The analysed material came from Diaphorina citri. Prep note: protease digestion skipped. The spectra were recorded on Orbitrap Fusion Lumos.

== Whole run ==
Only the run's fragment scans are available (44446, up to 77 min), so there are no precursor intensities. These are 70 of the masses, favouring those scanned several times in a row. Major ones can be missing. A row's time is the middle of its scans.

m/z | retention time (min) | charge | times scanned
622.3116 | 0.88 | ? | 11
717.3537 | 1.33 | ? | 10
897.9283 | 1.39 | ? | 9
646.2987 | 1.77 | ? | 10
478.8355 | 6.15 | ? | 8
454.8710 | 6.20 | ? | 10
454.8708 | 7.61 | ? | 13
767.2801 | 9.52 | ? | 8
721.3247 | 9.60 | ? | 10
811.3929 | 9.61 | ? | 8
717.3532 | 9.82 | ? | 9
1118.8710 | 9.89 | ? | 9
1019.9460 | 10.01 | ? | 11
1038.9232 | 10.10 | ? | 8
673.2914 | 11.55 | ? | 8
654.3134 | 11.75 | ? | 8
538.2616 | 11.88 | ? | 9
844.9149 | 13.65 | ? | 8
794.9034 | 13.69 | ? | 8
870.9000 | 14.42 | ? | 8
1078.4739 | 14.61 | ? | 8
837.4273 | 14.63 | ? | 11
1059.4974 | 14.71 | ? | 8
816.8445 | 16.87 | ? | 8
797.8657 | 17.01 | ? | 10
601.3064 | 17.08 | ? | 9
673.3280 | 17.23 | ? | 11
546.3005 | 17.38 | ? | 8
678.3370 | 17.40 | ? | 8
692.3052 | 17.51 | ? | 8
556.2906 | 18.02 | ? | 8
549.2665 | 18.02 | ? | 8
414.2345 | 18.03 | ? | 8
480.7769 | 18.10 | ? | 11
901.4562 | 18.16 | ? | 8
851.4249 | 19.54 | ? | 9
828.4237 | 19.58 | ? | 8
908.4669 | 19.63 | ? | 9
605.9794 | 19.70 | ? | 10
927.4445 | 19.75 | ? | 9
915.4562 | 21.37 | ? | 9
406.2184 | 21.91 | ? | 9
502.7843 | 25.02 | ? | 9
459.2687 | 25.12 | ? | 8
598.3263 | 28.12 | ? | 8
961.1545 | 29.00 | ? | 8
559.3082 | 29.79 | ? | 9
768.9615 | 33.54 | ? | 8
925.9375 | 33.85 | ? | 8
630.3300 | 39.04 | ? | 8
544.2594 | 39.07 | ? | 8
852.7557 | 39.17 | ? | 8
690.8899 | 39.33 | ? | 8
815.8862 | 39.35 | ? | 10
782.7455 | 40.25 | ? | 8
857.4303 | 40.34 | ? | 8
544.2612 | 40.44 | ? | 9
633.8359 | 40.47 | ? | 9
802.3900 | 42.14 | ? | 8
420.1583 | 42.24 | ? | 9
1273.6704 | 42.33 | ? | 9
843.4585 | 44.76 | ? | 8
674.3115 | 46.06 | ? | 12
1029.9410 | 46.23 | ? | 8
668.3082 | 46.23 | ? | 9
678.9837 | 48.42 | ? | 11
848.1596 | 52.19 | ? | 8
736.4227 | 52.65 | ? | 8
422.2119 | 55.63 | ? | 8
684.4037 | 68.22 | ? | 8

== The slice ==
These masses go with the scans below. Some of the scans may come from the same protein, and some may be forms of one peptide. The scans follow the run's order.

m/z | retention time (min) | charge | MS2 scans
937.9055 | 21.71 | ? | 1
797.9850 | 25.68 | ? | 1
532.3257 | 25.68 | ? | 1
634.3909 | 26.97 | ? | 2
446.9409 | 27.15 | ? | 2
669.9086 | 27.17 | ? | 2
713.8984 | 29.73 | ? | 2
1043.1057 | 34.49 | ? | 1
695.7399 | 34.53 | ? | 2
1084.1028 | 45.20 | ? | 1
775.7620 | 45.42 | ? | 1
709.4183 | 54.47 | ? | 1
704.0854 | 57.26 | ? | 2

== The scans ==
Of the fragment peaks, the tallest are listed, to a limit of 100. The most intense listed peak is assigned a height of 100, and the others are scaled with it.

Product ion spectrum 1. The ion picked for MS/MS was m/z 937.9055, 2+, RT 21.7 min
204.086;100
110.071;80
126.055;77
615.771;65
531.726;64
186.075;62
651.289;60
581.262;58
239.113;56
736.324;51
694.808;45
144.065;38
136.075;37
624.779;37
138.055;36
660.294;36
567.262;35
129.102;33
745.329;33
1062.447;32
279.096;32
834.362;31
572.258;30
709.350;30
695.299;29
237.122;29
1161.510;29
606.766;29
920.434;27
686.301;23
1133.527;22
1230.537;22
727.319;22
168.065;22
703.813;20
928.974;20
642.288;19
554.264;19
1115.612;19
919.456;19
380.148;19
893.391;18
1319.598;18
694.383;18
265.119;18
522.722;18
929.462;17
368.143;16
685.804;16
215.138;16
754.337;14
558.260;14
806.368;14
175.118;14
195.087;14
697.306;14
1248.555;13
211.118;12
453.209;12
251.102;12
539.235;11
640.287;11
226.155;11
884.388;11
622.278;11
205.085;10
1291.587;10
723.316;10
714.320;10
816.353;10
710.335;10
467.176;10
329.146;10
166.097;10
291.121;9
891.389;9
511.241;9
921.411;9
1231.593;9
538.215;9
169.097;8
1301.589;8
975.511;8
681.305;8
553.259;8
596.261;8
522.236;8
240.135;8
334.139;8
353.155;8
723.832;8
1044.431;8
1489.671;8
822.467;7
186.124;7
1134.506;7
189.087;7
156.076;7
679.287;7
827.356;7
Proposed peptides:
- HTNWTGHGGNVSASTYDA	99%
From: 6-phosphogluconate dehydrogenase, decarboxylating (LOC113467780, A0A3Q0IUS3)
Annotation:
110.071	H immonium
136.075	Y immonium
189.087	ST internal
195.087	GH internal
205.085	y2
211.118	a2
237.122	TY-CO internal
239.113	b2
251.102	YD-CO internal
265.119	TY internal
279.096	YD internal
353.155	b3
368.143	y3
380.148	TYD internal
467.176	STYD internal
511.241	a4
522.722	b10-H2O^2
531.726	b10^2
538.215	y5-H2O
539.235	b4
572.258	b11-H2O^2
581.262	b11^2
615.771	b12-H2O^2
622.278	b5-H2O
624.779	b12^2
640.287	b5
651.289	b13-H2O^2
660.294	b13^2
679.287	b6-H2O
694.808	b14-H2O^2
695.299	b14-NH3^2
697.306	b6
703.813	b14^2
745.329	b15-H2O^2
754.337	b15^2
806.368	a7
816.353	b7-H2O
827.356	b16-NH3^2
834.362	b7
884.388	b17-H2O^2
891.389	b8
893.391	b17^2
1044.431	b10-H2O
1062.447	b10
1133.527	a11
1161.510	b11
1230.537	b12-H2O
1248.555	b12
1291.587	a13
1301.589	b13-H2O
1319.598	b13
1489.671	b15-H2O

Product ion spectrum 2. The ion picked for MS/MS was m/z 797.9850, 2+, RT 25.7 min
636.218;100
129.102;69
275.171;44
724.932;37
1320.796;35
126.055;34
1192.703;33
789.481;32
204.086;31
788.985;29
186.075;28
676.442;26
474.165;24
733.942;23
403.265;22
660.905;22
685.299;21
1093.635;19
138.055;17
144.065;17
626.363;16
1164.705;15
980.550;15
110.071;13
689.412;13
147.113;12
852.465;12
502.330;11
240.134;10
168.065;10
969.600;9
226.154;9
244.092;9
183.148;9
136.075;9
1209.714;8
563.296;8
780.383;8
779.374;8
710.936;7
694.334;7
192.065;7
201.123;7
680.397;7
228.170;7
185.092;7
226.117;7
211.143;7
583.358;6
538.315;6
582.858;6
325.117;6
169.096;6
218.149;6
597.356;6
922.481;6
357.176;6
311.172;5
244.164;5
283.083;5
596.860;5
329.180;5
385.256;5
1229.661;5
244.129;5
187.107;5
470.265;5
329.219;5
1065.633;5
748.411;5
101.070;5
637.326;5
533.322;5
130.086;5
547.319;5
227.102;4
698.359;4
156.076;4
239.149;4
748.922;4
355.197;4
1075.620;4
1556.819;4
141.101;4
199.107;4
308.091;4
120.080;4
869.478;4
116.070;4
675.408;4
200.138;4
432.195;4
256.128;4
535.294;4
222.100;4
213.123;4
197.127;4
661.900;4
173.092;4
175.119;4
Proposed peptides:
- AGDLLRPEKIVKGAK	99%
From: Uncharacterized protein LOC108252177 (LOC108252177, A0A3Q0IUW8)
Annotation:
101.070	a2
129.102	y1-H2O
130.086	y1-NH3
147.113	y1
199.107	PE-CO internal
200.138	y2-H2O
201.123	y2-NH3
218.149	y2
227.102	PE internal
228.170	VK internal
244.092	b3
275.171	y3
329.180	a4
355.197	PEK internal
357.176	b4
385.256	y4-H2O
403.265	y4
470.265	b5
502.330	y5
538.315	b10-H2O^2
547.319	b10^2
596.860	b11^2
597.356	b11^2 iso1
626.363	b6
660.905	b12^2
676.442	y12^2
689.412	b13^2
724.932	b14^2
788.985	prec-H2O^2
789.481	prec-NH3^2
852.465	b8
969.600	y9
980.550	b9
1065.633	a10
1075.620	b10-H2O
1093.635	b10
1164.705	a11
1192.703	b11
1320.796	b12

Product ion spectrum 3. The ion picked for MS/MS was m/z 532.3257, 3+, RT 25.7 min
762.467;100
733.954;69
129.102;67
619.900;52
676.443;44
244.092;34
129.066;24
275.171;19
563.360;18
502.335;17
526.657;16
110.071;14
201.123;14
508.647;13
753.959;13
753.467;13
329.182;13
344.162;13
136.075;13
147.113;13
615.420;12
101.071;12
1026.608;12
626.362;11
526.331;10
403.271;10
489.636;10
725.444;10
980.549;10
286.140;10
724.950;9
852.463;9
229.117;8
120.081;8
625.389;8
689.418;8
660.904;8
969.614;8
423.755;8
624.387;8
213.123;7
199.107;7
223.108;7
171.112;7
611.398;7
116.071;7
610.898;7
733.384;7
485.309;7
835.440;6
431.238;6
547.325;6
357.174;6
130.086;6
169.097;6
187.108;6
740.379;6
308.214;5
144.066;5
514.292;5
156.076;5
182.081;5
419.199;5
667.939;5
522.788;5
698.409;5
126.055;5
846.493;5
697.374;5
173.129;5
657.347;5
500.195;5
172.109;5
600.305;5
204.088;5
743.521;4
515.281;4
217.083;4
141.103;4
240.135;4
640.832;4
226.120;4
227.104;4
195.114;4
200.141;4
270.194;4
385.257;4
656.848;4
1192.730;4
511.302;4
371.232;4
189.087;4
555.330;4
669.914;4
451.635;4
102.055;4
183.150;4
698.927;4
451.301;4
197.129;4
Same neutral mass as scan 2, at another charge and at about the same time. The peaks in common include scan 2's b12^2, b13^2, y1, y3, y4, y5, y9 and y12^2.
Proposed peptides:
- AGDLLRPEKIVKGAK	99%
From: Uncharacterized protein LOC108252177 (LOC108252177, A0A3Q0IUW8)
Annotation:
101.071	a2
102.055	E immonium
129.066	b2
129.102	y1-H2O
130.086	y1-NH3
147.113	y1
199.107	PE-CO internal
200.141	y2-H2O
201.123	y2-NH3
227.104	PE internal
229.117	DL internal
244.092	b3
270.194	LR internal
275.171	y3
286.140	GDL internal
308.214	y6^2
329.182	a4
357.174	b4
371.232	EKI internal
385.257	y4-H2O
403.271	y4
451.301	y12^3
451.635	y12^3 iso1
485.309	y9^2
489.636	y13^3
502.335	y5
508.647	y14^3
511.302	RPEK internal
526.657	prec-NH3^3
547.325	b10^2
563.360	y10^2
610.898	y11-H2O^2
611.398	y11-H2O^2 iso1
615.420	y6
619.900	y11^2
626.362	b6
660.904	b12^2
667.939	y12-NH3^2
676.443	y12^2
689.418	b13^2
724.950	y13-H2O^2
725.444	y13-NH3^2
733.954	y13^2
743.521	y7
753.467	y14-H2O^2
753.959	y14-NH3^2
762.467	y14^2
835.440	b8-NH3
852.463	b8
969.614	y9
980.549	b9

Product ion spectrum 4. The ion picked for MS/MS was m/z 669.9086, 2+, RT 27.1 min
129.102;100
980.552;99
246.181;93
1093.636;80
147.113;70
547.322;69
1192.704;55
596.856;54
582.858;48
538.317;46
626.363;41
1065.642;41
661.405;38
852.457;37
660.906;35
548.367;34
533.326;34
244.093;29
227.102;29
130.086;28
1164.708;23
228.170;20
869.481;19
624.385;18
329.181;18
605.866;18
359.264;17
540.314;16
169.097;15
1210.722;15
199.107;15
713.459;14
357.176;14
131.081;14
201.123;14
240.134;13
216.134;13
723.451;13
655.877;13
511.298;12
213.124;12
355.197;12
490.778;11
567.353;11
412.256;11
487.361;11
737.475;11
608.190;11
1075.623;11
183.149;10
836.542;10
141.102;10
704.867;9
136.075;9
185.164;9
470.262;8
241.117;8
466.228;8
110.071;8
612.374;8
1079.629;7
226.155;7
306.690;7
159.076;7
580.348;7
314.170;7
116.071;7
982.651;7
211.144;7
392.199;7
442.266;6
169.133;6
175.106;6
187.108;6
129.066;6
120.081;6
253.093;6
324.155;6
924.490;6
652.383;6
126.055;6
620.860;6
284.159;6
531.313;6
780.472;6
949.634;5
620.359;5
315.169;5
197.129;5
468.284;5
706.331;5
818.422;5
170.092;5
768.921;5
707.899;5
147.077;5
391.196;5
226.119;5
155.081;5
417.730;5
Compared with scan 3, this peptide measures about 256.15 Da lighter. Shared peaks include that scan's b2, b3, b4, b6, b8, b9, b10^2 and y1. Moved by the same mass, divided by the ion's charge: that scan's y5 to 246.181 (y2 here), y6 to 359.264 (y3 here), y7 to 487.361 (y4 here), y9 to 713.459 (y6 here), y12^2 to 548.367 (y9^2 here).
Proposed peptides:
- AGDLLRPEKIVK	99%
From: Uncharacterized protein LOC108252177 (LOC108252177, A0A3Q0IUW8)
Annotation:
129.066	b2
129.102	y1-H2O
130.086	y1-NH3
147.113	y1
199.107	PE-CO internal
227.102	PE internal
228.170	y2-H2O
244.093	b3
246.181	y2
329.181	a4
355.197	PEK internal
357.176	b4
359.264	y3
417.730	b8-H2O^2
442.266	a5
468.284	PEKI internal
470.262	b5
487.361	y4
490.778	b9^2
511.298	RPEK internal
538.317	b10-H2O^2
547.322	b10^2
548.367	y9^2
567.353	PEKIV internal
596.856	b11^2
626.363	b6
660.906	prec-H2O^2
661.405	prec-H2O^2 iso1
713.459	y6
852.457	b8
980.552	b9
1065.642	a10
1075.623	b10-H2O
1093.636	b10
1164.708	a11
1192.704	b11

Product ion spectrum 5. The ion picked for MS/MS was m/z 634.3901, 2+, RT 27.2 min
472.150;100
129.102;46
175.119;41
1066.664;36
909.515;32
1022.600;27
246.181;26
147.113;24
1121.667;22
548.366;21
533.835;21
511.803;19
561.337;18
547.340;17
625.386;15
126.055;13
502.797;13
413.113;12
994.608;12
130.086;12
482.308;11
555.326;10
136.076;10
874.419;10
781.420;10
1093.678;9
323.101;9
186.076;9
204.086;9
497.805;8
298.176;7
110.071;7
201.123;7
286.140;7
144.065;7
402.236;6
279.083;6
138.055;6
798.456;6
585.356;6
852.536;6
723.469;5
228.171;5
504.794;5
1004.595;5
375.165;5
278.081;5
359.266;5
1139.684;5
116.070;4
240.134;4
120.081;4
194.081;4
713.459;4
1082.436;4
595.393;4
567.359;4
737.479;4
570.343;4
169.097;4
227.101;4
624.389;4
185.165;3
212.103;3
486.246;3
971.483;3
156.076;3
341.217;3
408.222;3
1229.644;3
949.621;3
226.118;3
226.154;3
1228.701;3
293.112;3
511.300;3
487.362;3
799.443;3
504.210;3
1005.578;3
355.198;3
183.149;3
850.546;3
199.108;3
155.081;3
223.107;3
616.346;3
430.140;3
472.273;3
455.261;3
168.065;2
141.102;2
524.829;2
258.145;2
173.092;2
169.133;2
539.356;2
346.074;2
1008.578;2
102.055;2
Against scan 4, the neutral mass is about 71.04 Da lighter. Recurring here: that scan's y1, y2, y3, y4, y6 and y9^2. Shifted by that mass, divided by the ion's charge: that scan's b4 to 286.140 (b3 here), b6 to 555.326 (b5 here), b8 to 781.420 (b7 here), b9 to 909.515 (b8 here), b9^2 to 455.261 (b8^2 here).
Proposed peptides:
- GDLLRPEKIVK	98%
From: Uncharacterized protein LOC108252177 (LOC108252177, A0A3Q0IUW8)
Annotation:
102.055	E immonium
129.102	y1-H2O
130.086	y1-NH3
147.113	y1
228.171	y2-H2O
246.181	y2
258.145	a3
286.140	b3
355.198	PEK internal
359.266	y3
455.261	b8^2
487.362	y4
502.797	b9-H2O^2
511.300	RPEK internal
511.803	b9^2
539.356	y9-H2O^2
548.366	y9^2
555.326	b5
561.337	b10^2
625.386	prec-H2O^2
713.459	y6
781.420	b7
852.536	y7-NH3
909.515	b8
994.608	a9
1004.595	b9-H2O
1005.578	b9-NH3
1022.600	b9
1093.678	a10
1121.667	b10

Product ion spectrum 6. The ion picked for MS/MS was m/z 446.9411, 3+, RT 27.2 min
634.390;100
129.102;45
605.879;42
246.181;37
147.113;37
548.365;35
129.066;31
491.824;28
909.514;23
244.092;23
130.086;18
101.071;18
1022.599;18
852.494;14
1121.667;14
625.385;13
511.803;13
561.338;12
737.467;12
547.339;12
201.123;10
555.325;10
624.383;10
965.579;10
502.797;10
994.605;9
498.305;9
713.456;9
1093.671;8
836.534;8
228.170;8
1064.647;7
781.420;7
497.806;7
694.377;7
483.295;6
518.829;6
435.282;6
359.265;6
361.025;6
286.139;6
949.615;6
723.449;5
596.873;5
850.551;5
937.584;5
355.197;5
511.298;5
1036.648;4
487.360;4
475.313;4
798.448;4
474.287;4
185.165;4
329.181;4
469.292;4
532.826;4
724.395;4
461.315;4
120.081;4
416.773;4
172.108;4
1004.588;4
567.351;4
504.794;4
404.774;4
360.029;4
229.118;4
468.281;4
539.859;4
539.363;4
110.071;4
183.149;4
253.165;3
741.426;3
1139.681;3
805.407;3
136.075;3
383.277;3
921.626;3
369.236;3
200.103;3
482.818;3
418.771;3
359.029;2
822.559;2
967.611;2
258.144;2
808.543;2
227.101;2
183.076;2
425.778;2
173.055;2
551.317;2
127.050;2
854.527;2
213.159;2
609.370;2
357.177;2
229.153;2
Same neutral mass as scan 4, at another charge and at about the same time. Recurring here: that scan's b3, b4, y1, y2, y3, y4, y6 and y9^2.
Proposed peptides:
- AGDLLRPEKIVK	99%
From: Uncharacterized protein LOC108252177 (LOC108252177, A0A3Q0IUW8)
Annotation:
101.071	a2
129.066	b2
129.102	y1-H2O
130.086	y1-NH3
147.113	y1
173.055	GD internal
185.165	IV-CO internal
201.123	DL-CO internal
213.159	IV internal
227.101	PE internal
228.170	y2-H2O
229.118	DL internal
229.153	y2-NH3
244.092	b3
246.181	y2
258.144	EK internal
286.139	GDL internal
329.181	a4
355.197	PEK internal
357.177	b4
359.265	y3
383.277	LLR internal
435.282	y7^2
468.281	PEKI internal
482.818	y8-H2O^2
487.360	y4
491.824	y8^2
498.305	DLLR internal
511.298	RPEK internal
539.363	y9-H2O^2
548.365	y9^2
567.351	PEKIV internal
596.873	y10-H2O^2
605.879	y10^2
625.385	y11-H2O^2
634.390	y11^2
713.456	y6

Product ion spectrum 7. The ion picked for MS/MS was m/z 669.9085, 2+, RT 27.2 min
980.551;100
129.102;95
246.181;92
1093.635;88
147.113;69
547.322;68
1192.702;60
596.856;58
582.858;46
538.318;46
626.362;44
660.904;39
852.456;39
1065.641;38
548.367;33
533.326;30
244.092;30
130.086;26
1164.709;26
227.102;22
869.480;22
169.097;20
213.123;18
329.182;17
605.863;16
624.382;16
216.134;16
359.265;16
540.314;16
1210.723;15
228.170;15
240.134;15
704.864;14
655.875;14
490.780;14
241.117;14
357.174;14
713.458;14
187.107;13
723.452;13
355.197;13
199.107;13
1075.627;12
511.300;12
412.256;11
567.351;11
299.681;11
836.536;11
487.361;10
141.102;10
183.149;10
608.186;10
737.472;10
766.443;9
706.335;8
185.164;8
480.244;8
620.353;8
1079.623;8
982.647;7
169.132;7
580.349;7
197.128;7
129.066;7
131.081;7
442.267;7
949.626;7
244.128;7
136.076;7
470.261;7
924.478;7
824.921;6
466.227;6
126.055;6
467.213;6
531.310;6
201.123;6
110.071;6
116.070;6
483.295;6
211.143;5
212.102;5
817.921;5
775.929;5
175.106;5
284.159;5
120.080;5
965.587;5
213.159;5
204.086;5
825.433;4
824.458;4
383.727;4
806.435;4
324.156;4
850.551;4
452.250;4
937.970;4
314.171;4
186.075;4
The same precursor as scan 4 and at about the same time. The peaks in common include that scan's b11, b11^2, y1, y2, y3, y4, y6 and y9^2.
Proposed peptides:
- AGDLLRPEKIVK	99%
From: Uncharacterized protein LOC108252177 (LOC108252177, A0A3Q0IUW8)
Annotation:
129.066	b2
129.102	y1-H2O
130.086	y1-NH3
147.113	y1
185.164	IV-CO internal
199.107	PE-CO internal
213.159	IV internal
227.102	PE internal
228.170	y2-H2O
244.092	b3
246.181	y2
329.182	a4
355.197	PEK internal
357.174	b4
359.265	y3
442.267	a5
452.250	b5-H2O
470.261	b5
487.361	y4
490.780	b9^2
511.300	RPEK internal
538.318	b10-H2O^2
547.322	b10^2
548.367	y9^2
567.351	PEKIV internal
596.856	b11^2
626.362	b6
660.904	prec-H2O^2
713.458	y6
824.458	a8
852.456	b8
980.551	b9
982.647	y8
1065.641	a10
1075.627	b10-H2O
1093.635	b10
1164.709	a11
1192.702	b11

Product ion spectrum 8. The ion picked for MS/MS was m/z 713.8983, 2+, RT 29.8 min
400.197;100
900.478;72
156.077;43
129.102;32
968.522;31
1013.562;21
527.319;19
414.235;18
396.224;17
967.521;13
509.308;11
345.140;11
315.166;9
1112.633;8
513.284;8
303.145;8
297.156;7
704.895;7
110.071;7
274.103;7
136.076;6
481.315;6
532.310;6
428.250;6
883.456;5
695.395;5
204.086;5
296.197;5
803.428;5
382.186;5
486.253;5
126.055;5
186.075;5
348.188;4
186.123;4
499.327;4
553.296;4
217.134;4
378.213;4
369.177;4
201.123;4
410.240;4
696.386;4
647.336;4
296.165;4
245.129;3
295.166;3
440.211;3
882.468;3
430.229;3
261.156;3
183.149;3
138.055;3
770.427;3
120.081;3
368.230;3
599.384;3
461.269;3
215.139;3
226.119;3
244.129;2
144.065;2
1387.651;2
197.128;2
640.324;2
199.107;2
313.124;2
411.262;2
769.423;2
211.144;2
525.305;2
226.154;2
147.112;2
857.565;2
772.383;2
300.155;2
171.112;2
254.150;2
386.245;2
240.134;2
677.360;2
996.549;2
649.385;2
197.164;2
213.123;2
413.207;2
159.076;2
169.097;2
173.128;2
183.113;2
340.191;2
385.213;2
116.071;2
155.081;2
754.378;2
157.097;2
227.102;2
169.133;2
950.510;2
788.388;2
Proposed peptides:
- EGKVLPGVDALSNK	99%
From: Phosphoglycerate kinase (LOC103510946, A0A1S3D5F9)
Annotation:
129.102	y1-H2O
147.112	y1
159.076	a2
244.129	y2-NH3
254.150	PGV internal
261.156	y2
297.156	b3-H2O
300.155	DAL internal
315.166	b3
348.188	y3
369.177	PGVD internal
396.224	b4-H2O
414.235	b4
440.211	PGVDA internal
461.269	y4
499.327	a5
509.308	b5-H2O
527.319	b5
532.310	y5
553.296	PGVDAL internal
647.336	y6
649.385	y13^2
704.895	prec-H2O^2
803.428	y8
882.468	y9-H2O
883.456	y9-NH3
900.478	y9
1013.562	y10
1112.633	y11

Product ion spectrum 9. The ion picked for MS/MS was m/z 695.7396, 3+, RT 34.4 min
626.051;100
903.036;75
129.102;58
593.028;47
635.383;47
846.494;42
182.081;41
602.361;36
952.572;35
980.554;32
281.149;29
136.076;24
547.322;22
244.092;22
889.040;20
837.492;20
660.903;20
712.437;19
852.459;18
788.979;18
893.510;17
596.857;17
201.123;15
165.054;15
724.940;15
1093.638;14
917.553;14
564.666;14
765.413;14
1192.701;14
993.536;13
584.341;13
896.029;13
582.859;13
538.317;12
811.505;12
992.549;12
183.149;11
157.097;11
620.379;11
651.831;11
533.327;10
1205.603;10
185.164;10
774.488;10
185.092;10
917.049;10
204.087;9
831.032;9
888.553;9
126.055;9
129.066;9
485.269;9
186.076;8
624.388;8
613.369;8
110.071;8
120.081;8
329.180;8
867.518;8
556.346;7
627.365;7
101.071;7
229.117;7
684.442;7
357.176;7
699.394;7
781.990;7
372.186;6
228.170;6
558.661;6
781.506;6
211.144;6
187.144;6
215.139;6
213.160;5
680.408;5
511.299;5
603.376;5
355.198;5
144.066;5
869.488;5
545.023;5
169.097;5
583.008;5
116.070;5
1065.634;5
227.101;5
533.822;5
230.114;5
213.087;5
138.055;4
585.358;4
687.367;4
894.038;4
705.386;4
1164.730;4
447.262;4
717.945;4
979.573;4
Compared with scan 2, the neutral mass is about 490.24 Da heavier. The peaks in common include that scan's b8, b9, b10, b10^2, b11, b11^2, b12^2 and b14^2. Shifted by that mass: that scan's y3 to 765.413 (y7 here), y4 to 893.510 (y8 here).
Proposed peptides:
- AGDLLRPEKIVKGAKDIVY	99%
From: Uncharacterized protein LOC108252177 (LOC108252177, A0A3Q0IUW8)
Annotation:
101.071	a2
129.066	b2
136.076	Y immonium
182.081	y1
244.092	b3
281.149	y2
329.180	a4
355.198	PEK internal
357.176	b4
372.186	GAKD internal
447.262	y8^2
511.299	RPEK internal
538.317	b10-H2O^2
547.322	b10^2
596.857	b11^2
660.903	b12^2
680.408	b13-H2O^2
724.940	b14^2
765.413	y7
788.979	b15^2
837.492	b16-H2O^2
846.494	b16^2
852.459	b8
893.510	y8
894.038	b17-H2O^2
903.036	b17^2
952.572	b18^2
980.554	b9
1093.638	b10
1192.701	b11

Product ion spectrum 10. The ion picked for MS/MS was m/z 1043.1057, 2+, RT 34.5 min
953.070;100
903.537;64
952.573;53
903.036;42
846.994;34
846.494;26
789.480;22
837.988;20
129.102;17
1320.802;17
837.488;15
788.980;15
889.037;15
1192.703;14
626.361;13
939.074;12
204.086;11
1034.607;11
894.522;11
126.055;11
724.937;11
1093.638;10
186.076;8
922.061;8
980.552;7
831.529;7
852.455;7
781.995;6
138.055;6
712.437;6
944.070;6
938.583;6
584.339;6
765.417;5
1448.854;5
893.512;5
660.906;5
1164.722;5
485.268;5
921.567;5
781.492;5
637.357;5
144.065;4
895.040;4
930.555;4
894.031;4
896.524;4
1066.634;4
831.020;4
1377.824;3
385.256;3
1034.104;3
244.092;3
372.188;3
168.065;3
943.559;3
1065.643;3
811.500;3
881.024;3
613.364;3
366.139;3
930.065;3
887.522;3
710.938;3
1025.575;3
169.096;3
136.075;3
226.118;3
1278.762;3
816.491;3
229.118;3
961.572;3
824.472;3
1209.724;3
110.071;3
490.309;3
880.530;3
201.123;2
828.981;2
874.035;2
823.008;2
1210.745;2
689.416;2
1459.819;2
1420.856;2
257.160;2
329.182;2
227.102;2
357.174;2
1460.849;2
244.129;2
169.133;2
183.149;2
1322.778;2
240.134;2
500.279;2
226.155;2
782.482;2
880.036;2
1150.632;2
Same neutral mass as scan 9, at another charge and at about the same time. Shared peaks include scan 9's b12^2, b14^2, b15^2, b16^2, b17^2, b18^2, y7 and y8.
Proposed peptides:
- AGDLLRPEKIVKGAKDIVY	99%
From: Uncharacterized protein LOC108252177 (LOC108252177, A0A3Q0IUW8)
Annotation:
136.075	Y immonium
201.123	DL-CO internal
227.102	PE internal
229.118	DL internal
244.092	b3
244.129	KD internal
257.160	KGA internal
329.182	a4
357.174	b4
372.188	GAKD internal
385.256	KGAK internal
626.361	b6
637.357	y5
660.906	b12^2
689.416	b13^2
724.937	b14^2
765.417	y7
788.980	b15^2
789.480	b15^2 iso1
837.488	b16-H2O^2
837.988	b16-NH3^2
846.494	b16^2
846.994	b16^2 iso1
852.455	b8
893.512	y8
894.031	b17-H2O^2
894.522	b17-NH3^2
903.036	b17^2
903.537	b17^2 iso1
921.567	y16^2
922.061	y16^2 iso1
943.559	b18-H2O^2
944.070	b18-NH3^2
952.573	b18^2
953.070	b18^2 iso1
980.552	b9
1034.104	prec-H2O^2
1034.607	prec-NH3^2
1065.643	a10
1093.638	b10
1192.703	b11
1320.802	b12
1377.824	b13
1420.856	a14
1448.854	b14

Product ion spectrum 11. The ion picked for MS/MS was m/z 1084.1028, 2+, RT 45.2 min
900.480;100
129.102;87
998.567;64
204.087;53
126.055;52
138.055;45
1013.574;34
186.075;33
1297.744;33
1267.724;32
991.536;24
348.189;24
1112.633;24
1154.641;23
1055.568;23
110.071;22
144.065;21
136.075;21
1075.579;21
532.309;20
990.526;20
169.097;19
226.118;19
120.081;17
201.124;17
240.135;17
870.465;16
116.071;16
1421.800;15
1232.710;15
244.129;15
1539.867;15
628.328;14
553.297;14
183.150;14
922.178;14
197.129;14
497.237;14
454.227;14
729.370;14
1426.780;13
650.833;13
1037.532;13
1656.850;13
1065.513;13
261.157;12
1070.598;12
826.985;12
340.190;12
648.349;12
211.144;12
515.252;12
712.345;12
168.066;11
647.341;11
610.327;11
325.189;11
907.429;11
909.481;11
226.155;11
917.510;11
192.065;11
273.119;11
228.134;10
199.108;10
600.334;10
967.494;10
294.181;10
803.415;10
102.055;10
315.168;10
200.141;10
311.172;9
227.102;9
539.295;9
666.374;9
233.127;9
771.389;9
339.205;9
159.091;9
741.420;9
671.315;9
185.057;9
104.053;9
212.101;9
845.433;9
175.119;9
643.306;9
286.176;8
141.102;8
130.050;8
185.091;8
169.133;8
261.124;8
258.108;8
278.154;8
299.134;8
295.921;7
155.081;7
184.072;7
Against scan 8, this peptide measures about 740.41 Da heavier. Shared peaks include that scan's y2, y3, y5, y6, y8, y9, y10 and y11. Moved by the same mass: scan 8's b3 to 1055.568 (b11 here), b4 to 1154.641 (b12 here), b5 to 1267.724 (b13 here).
Proposed peptides:
- GGASLELLEGKVLPGVDALSNK	99%
From: Phosphoglycerate kinase (LOC103510946, A0A1S3D5F9)
Annotation:
102.055	E immonium
129.102	y1-H2O
244.129	y2-NH3
261.157	y2
273.119	b4
315.168	EGK internal
348.189	y3
497.237	b6-H2O
515.252	b6
532.309	y5
553.297	PGVDAL internal
600.334	a7
610.327	b7-H2O
628.328	b7
647.341	y6
729.370	y7-NH3
741.420	b8
803.415	y8
826.985	y16^2
870.465	b9
900.480	y9
909.481	b10-H2O
1013.574	y10
1055.568	b11
1075.579	prec-NH3^2
1112.633	y11
1154.641	b12
1267.724	b13
1297.744	y13
1421.800	b15
1426.780	y14
1539.867	y15

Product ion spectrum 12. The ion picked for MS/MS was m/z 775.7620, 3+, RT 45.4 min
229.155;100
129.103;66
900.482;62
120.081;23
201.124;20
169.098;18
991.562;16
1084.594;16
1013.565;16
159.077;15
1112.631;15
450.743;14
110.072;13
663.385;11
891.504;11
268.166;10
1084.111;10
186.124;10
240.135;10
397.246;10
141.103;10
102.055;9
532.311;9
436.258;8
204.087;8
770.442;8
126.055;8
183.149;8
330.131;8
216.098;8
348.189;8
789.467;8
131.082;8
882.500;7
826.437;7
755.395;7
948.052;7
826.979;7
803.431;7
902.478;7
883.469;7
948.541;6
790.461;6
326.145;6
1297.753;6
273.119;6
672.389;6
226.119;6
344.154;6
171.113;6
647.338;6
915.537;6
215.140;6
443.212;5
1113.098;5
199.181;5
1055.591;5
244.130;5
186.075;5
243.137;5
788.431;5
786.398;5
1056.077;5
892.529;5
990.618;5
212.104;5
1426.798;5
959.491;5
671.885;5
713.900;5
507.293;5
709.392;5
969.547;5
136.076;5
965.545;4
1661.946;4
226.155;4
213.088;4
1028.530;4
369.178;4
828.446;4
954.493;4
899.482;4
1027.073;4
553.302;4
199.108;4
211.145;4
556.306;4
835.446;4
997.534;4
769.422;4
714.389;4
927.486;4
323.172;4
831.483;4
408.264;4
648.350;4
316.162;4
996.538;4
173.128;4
Compared with scan 11, the neutral mass is about 158.07 Da heavier. Shared peaks include scan 11's y6, y8, y9, y10, y11, y13, y14 and y16^2. Shifted by that mass: scan 11's b7 to 786.398 (b9 here), b8 to 899.482 (b10 here), b9 to 1028.530 (b11 here).
Proposed peptides:
- TGGGASLELLEGKVLPGVDALSNK	99%
From: Phosphoglycerate kinase (LOC103510946, A0A1S3D5F9)
Annotation:
102.055	E immonium
129.103	y1-H2O
131.082	y2^2
159.077	b2
216.098	b3
244.130	y2-NH3
268.166	LPG internal
273.119	b4
316.162	a5
326.145	b5-H2O
344.154	b5
348.189	y3
369.178	PGVD internal
450.743	y9^2
507.293	y10^2
532.311	y5
553.302	PGVDAL internal
647.338	y6
648.350	b14-NH3^2
713.900	y14^2
770.442	y15^2
786.398	b9
803.431	y8
826.979	y16^2
882.500	y17-H2O^2
891.504	y17^2
899.482	b10
900.482	y9
948.052	y18^2
991.562	y19^2
996.538	y10-NH3
997.534	y10-NH3 iso1
1013.565	y10
1027.073	y20^2
1028.530	b11
1055.591	y21^2
1084.111	y22^2
1112.631	y11
1297.753	y13
1426.798	y14

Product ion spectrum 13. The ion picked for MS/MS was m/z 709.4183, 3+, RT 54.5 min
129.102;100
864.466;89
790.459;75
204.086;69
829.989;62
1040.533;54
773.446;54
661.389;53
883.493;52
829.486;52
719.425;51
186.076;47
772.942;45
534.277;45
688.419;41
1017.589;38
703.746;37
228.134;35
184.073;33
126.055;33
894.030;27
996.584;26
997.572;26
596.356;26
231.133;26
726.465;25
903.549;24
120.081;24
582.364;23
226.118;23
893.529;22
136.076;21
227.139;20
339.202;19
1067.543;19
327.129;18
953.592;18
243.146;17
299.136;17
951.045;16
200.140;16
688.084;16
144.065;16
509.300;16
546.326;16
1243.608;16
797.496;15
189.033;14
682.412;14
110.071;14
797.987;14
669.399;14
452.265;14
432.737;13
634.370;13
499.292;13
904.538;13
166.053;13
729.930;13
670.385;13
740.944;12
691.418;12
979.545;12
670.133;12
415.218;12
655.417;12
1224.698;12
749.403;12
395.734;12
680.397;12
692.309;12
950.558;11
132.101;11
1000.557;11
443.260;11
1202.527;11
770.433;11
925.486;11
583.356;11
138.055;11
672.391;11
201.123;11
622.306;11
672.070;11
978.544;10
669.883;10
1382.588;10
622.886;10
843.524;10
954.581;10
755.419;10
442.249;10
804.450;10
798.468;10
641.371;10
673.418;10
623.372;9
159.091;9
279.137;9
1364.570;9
Proposed peptides:
- (ac)-ALNKLSVDLLNLAGKRVLM(ox)	99%
From: Phosphoglycerate kinase (LOC103510946, A0A1S3D5F9)
Annotation:
166.053	y1
227.139	b2
279.137	y2
395.734	y7^2
415.218	LSVD internal
442.249	b8^2
443.260	NKLS internal
509.300	y9^2
546.326	b10-H2O^2
582.364	b5
669.399	b6
688.084	prec-CH4SO^3
703.746	prec-NH3^3
719.425	y6
726.465	y7-CH4SO
740.944	y14-CH4SO^2
772.942	y14^2
773.446	y7-NH3
790.459	y7
829.486	y15^2
829.989	y15^2 iso1
883.493	b8
893.529	y16^2
894.030	y16^2 iso1
903.549	y8
950.558	y17^2
953.592	y9-CH4SO
979.545	b9-NH3
996.584	b9
1000.557	y9-NH3
1017.589	y9

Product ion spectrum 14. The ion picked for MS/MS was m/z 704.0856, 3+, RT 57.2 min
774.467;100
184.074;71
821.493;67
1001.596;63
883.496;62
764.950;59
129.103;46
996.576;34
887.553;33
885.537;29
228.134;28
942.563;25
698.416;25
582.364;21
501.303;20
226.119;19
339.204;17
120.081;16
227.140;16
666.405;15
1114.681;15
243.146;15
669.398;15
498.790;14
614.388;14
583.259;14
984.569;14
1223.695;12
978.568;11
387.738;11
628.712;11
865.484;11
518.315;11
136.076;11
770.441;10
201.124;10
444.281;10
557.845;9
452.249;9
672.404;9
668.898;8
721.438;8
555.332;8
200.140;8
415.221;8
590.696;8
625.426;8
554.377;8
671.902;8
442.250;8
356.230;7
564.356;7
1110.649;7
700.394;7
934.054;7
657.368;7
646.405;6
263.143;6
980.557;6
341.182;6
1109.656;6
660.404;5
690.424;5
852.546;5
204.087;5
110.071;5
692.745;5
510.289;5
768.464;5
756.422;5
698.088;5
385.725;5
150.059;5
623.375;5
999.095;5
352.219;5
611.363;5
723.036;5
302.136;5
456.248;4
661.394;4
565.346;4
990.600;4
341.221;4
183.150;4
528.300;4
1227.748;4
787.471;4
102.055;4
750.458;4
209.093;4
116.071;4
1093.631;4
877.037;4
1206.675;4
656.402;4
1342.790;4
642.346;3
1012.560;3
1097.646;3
Relative to scan 13, this peptide measures about 16.00 Da lighter. The peaks in common include that scan's b2, b5, b6, b8, b8^2 and b9. Shifted by that mass, divided by the ion's charge: that scan's y1 to 150.059, y2 to 263.143, y7 to 774.467, y7^2 to 387.738, y8 to 887.553.
Proposed peptides:
- (ac)-ALNKLSVDLLNLAGKRVLM	99%
From: Phosphoglycerate kinase (LOC103510946, A0A1S3D5F9)
Annotation:
150.059	y1
200.140	LN-CO internal
201.124	LS internal
227.140	b2
228.134	LN internal
243.146	NK internal
263.143	y2
302.136	SVD internal
341.182	b3
341.221	LLN internal
352.219	y6^2
356.230	LNK internal
387.738	y7^2
415.221	LSVD internal
442.250	b8^2
444.281	y8^2
452.249	b4-NH3
456.248	DLLN internal
498.790	b9^2
501.303	y9^2
518.315	y4
555.332	b10^2
557.845	y10^2
564.356	b5-H2O
582.364	b5
590.696	y16^3
614.388	y11^2
628.712	y17^3
646.405	y5
666.405	y18^3
668.898	b12^2
669.398	b6
671.902	y12^2
672.404	y12^2 iso1
698.088	prec-H2O^3
698.416	prec-NH3^3
721.438	y13^2
750.458	b7-H2O
764.950	y14^2
768.464	b7
774.467	y7
821.493	y15^2
865.484	b8-H2O
877.037	y16-NH3^2
883.496	b8
885.537	y16^2
887.553	y8
934.054	y17-NH3^2
942.563	y17^2
978.568	b9-H2O
984.569	y9-NH3
990.600	y18-NH3^2
996.576	b9
999.095	y18^2
1001.596	y9
1097.646	y10-NH3
1109.656	b10
1114.681	y10
1206.675	b11-NH3
1223.695	b11
1342.790	y12

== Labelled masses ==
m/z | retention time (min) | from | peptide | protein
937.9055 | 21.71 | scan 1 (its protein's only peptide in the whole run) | HTNWTGHGGNVSASTYDA | 6-phosphogluconate dehydrogenase, decarboxylating (A0A3Q0IUS3) (rests on one peptide)
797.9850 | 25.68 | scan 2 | AGDLLRPEKIVKGAK | Uncharacterized protein LOC108252177 (A0A3Q0IUW8)
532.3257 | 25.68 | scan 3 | AGDLLRPEKIVKGAK | Uncharacterized protein LOC108252177 (A0A3Q0IUW8)
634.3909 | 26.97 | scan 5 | GDLLRPEKIVK | Uncharacterized protein LOC108252177 (A0A3Q0IUW8)
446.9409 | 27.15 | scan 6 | AGDLLRPEKIVK | Uncharacterized protein LOC108252177 (A0A3Q0IUW8)
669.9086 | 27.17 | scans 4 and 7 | AGDLLRPEKIVK | Uncharacterized protein LOC108252177 (A0A3Q0IUW8)
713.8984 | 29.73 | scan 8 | EGKVLPGVDALSNK | Phosphoglycerate kinase (A0A1S3D5F9)
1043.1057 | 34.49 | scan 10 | AGDLLRPEKIVKGAKDIVY | Uncharacterized protein LOC108252177 (A0A3Q0IUW8)
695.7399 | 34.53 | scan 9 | AGDLLRPEKIVKGAKDIVY | Uncharacterized protein LOC108252177 (A0A3Q0IUW8)
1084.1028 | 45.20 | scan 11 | GGASLELLEGKVLPGVDALSNK | Phosphoglycerate kinase (A0A1S3D5F9)
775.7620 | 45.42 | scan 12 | TGGGASLELLEGKVLPGVDALSNK | Phosphoglycerate kinase (A0A1S3D5F9)
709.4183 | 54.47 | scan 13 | (ac)-ALNKLSVDLLNLAGKRVLM(ox) | Phosphoglycerate kinase (A0A1S3D5F9)
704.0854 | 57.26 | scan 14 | (ac)-ALNKLSVDLLNLAGKRVLM | Phosphoglycerate kinase (A0A1S3D5F9)

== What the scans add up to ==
- Scans 2, 3, 4, 5, 6, 7, 9 and 10: 4 peptides of Uncharacterized protein LOC108252177 (LOC108252177, A0A3Q0IUW8). These scans cover residues 87-105 of its 193 residues.
- Scans 8, 11, 12, 13 and 14: 4 peptides of Phosphoglycerate kinase (LOC103510946, A0A1S3D5F9). These scans cover residues 2-20 and 392-415 of its 415 residues.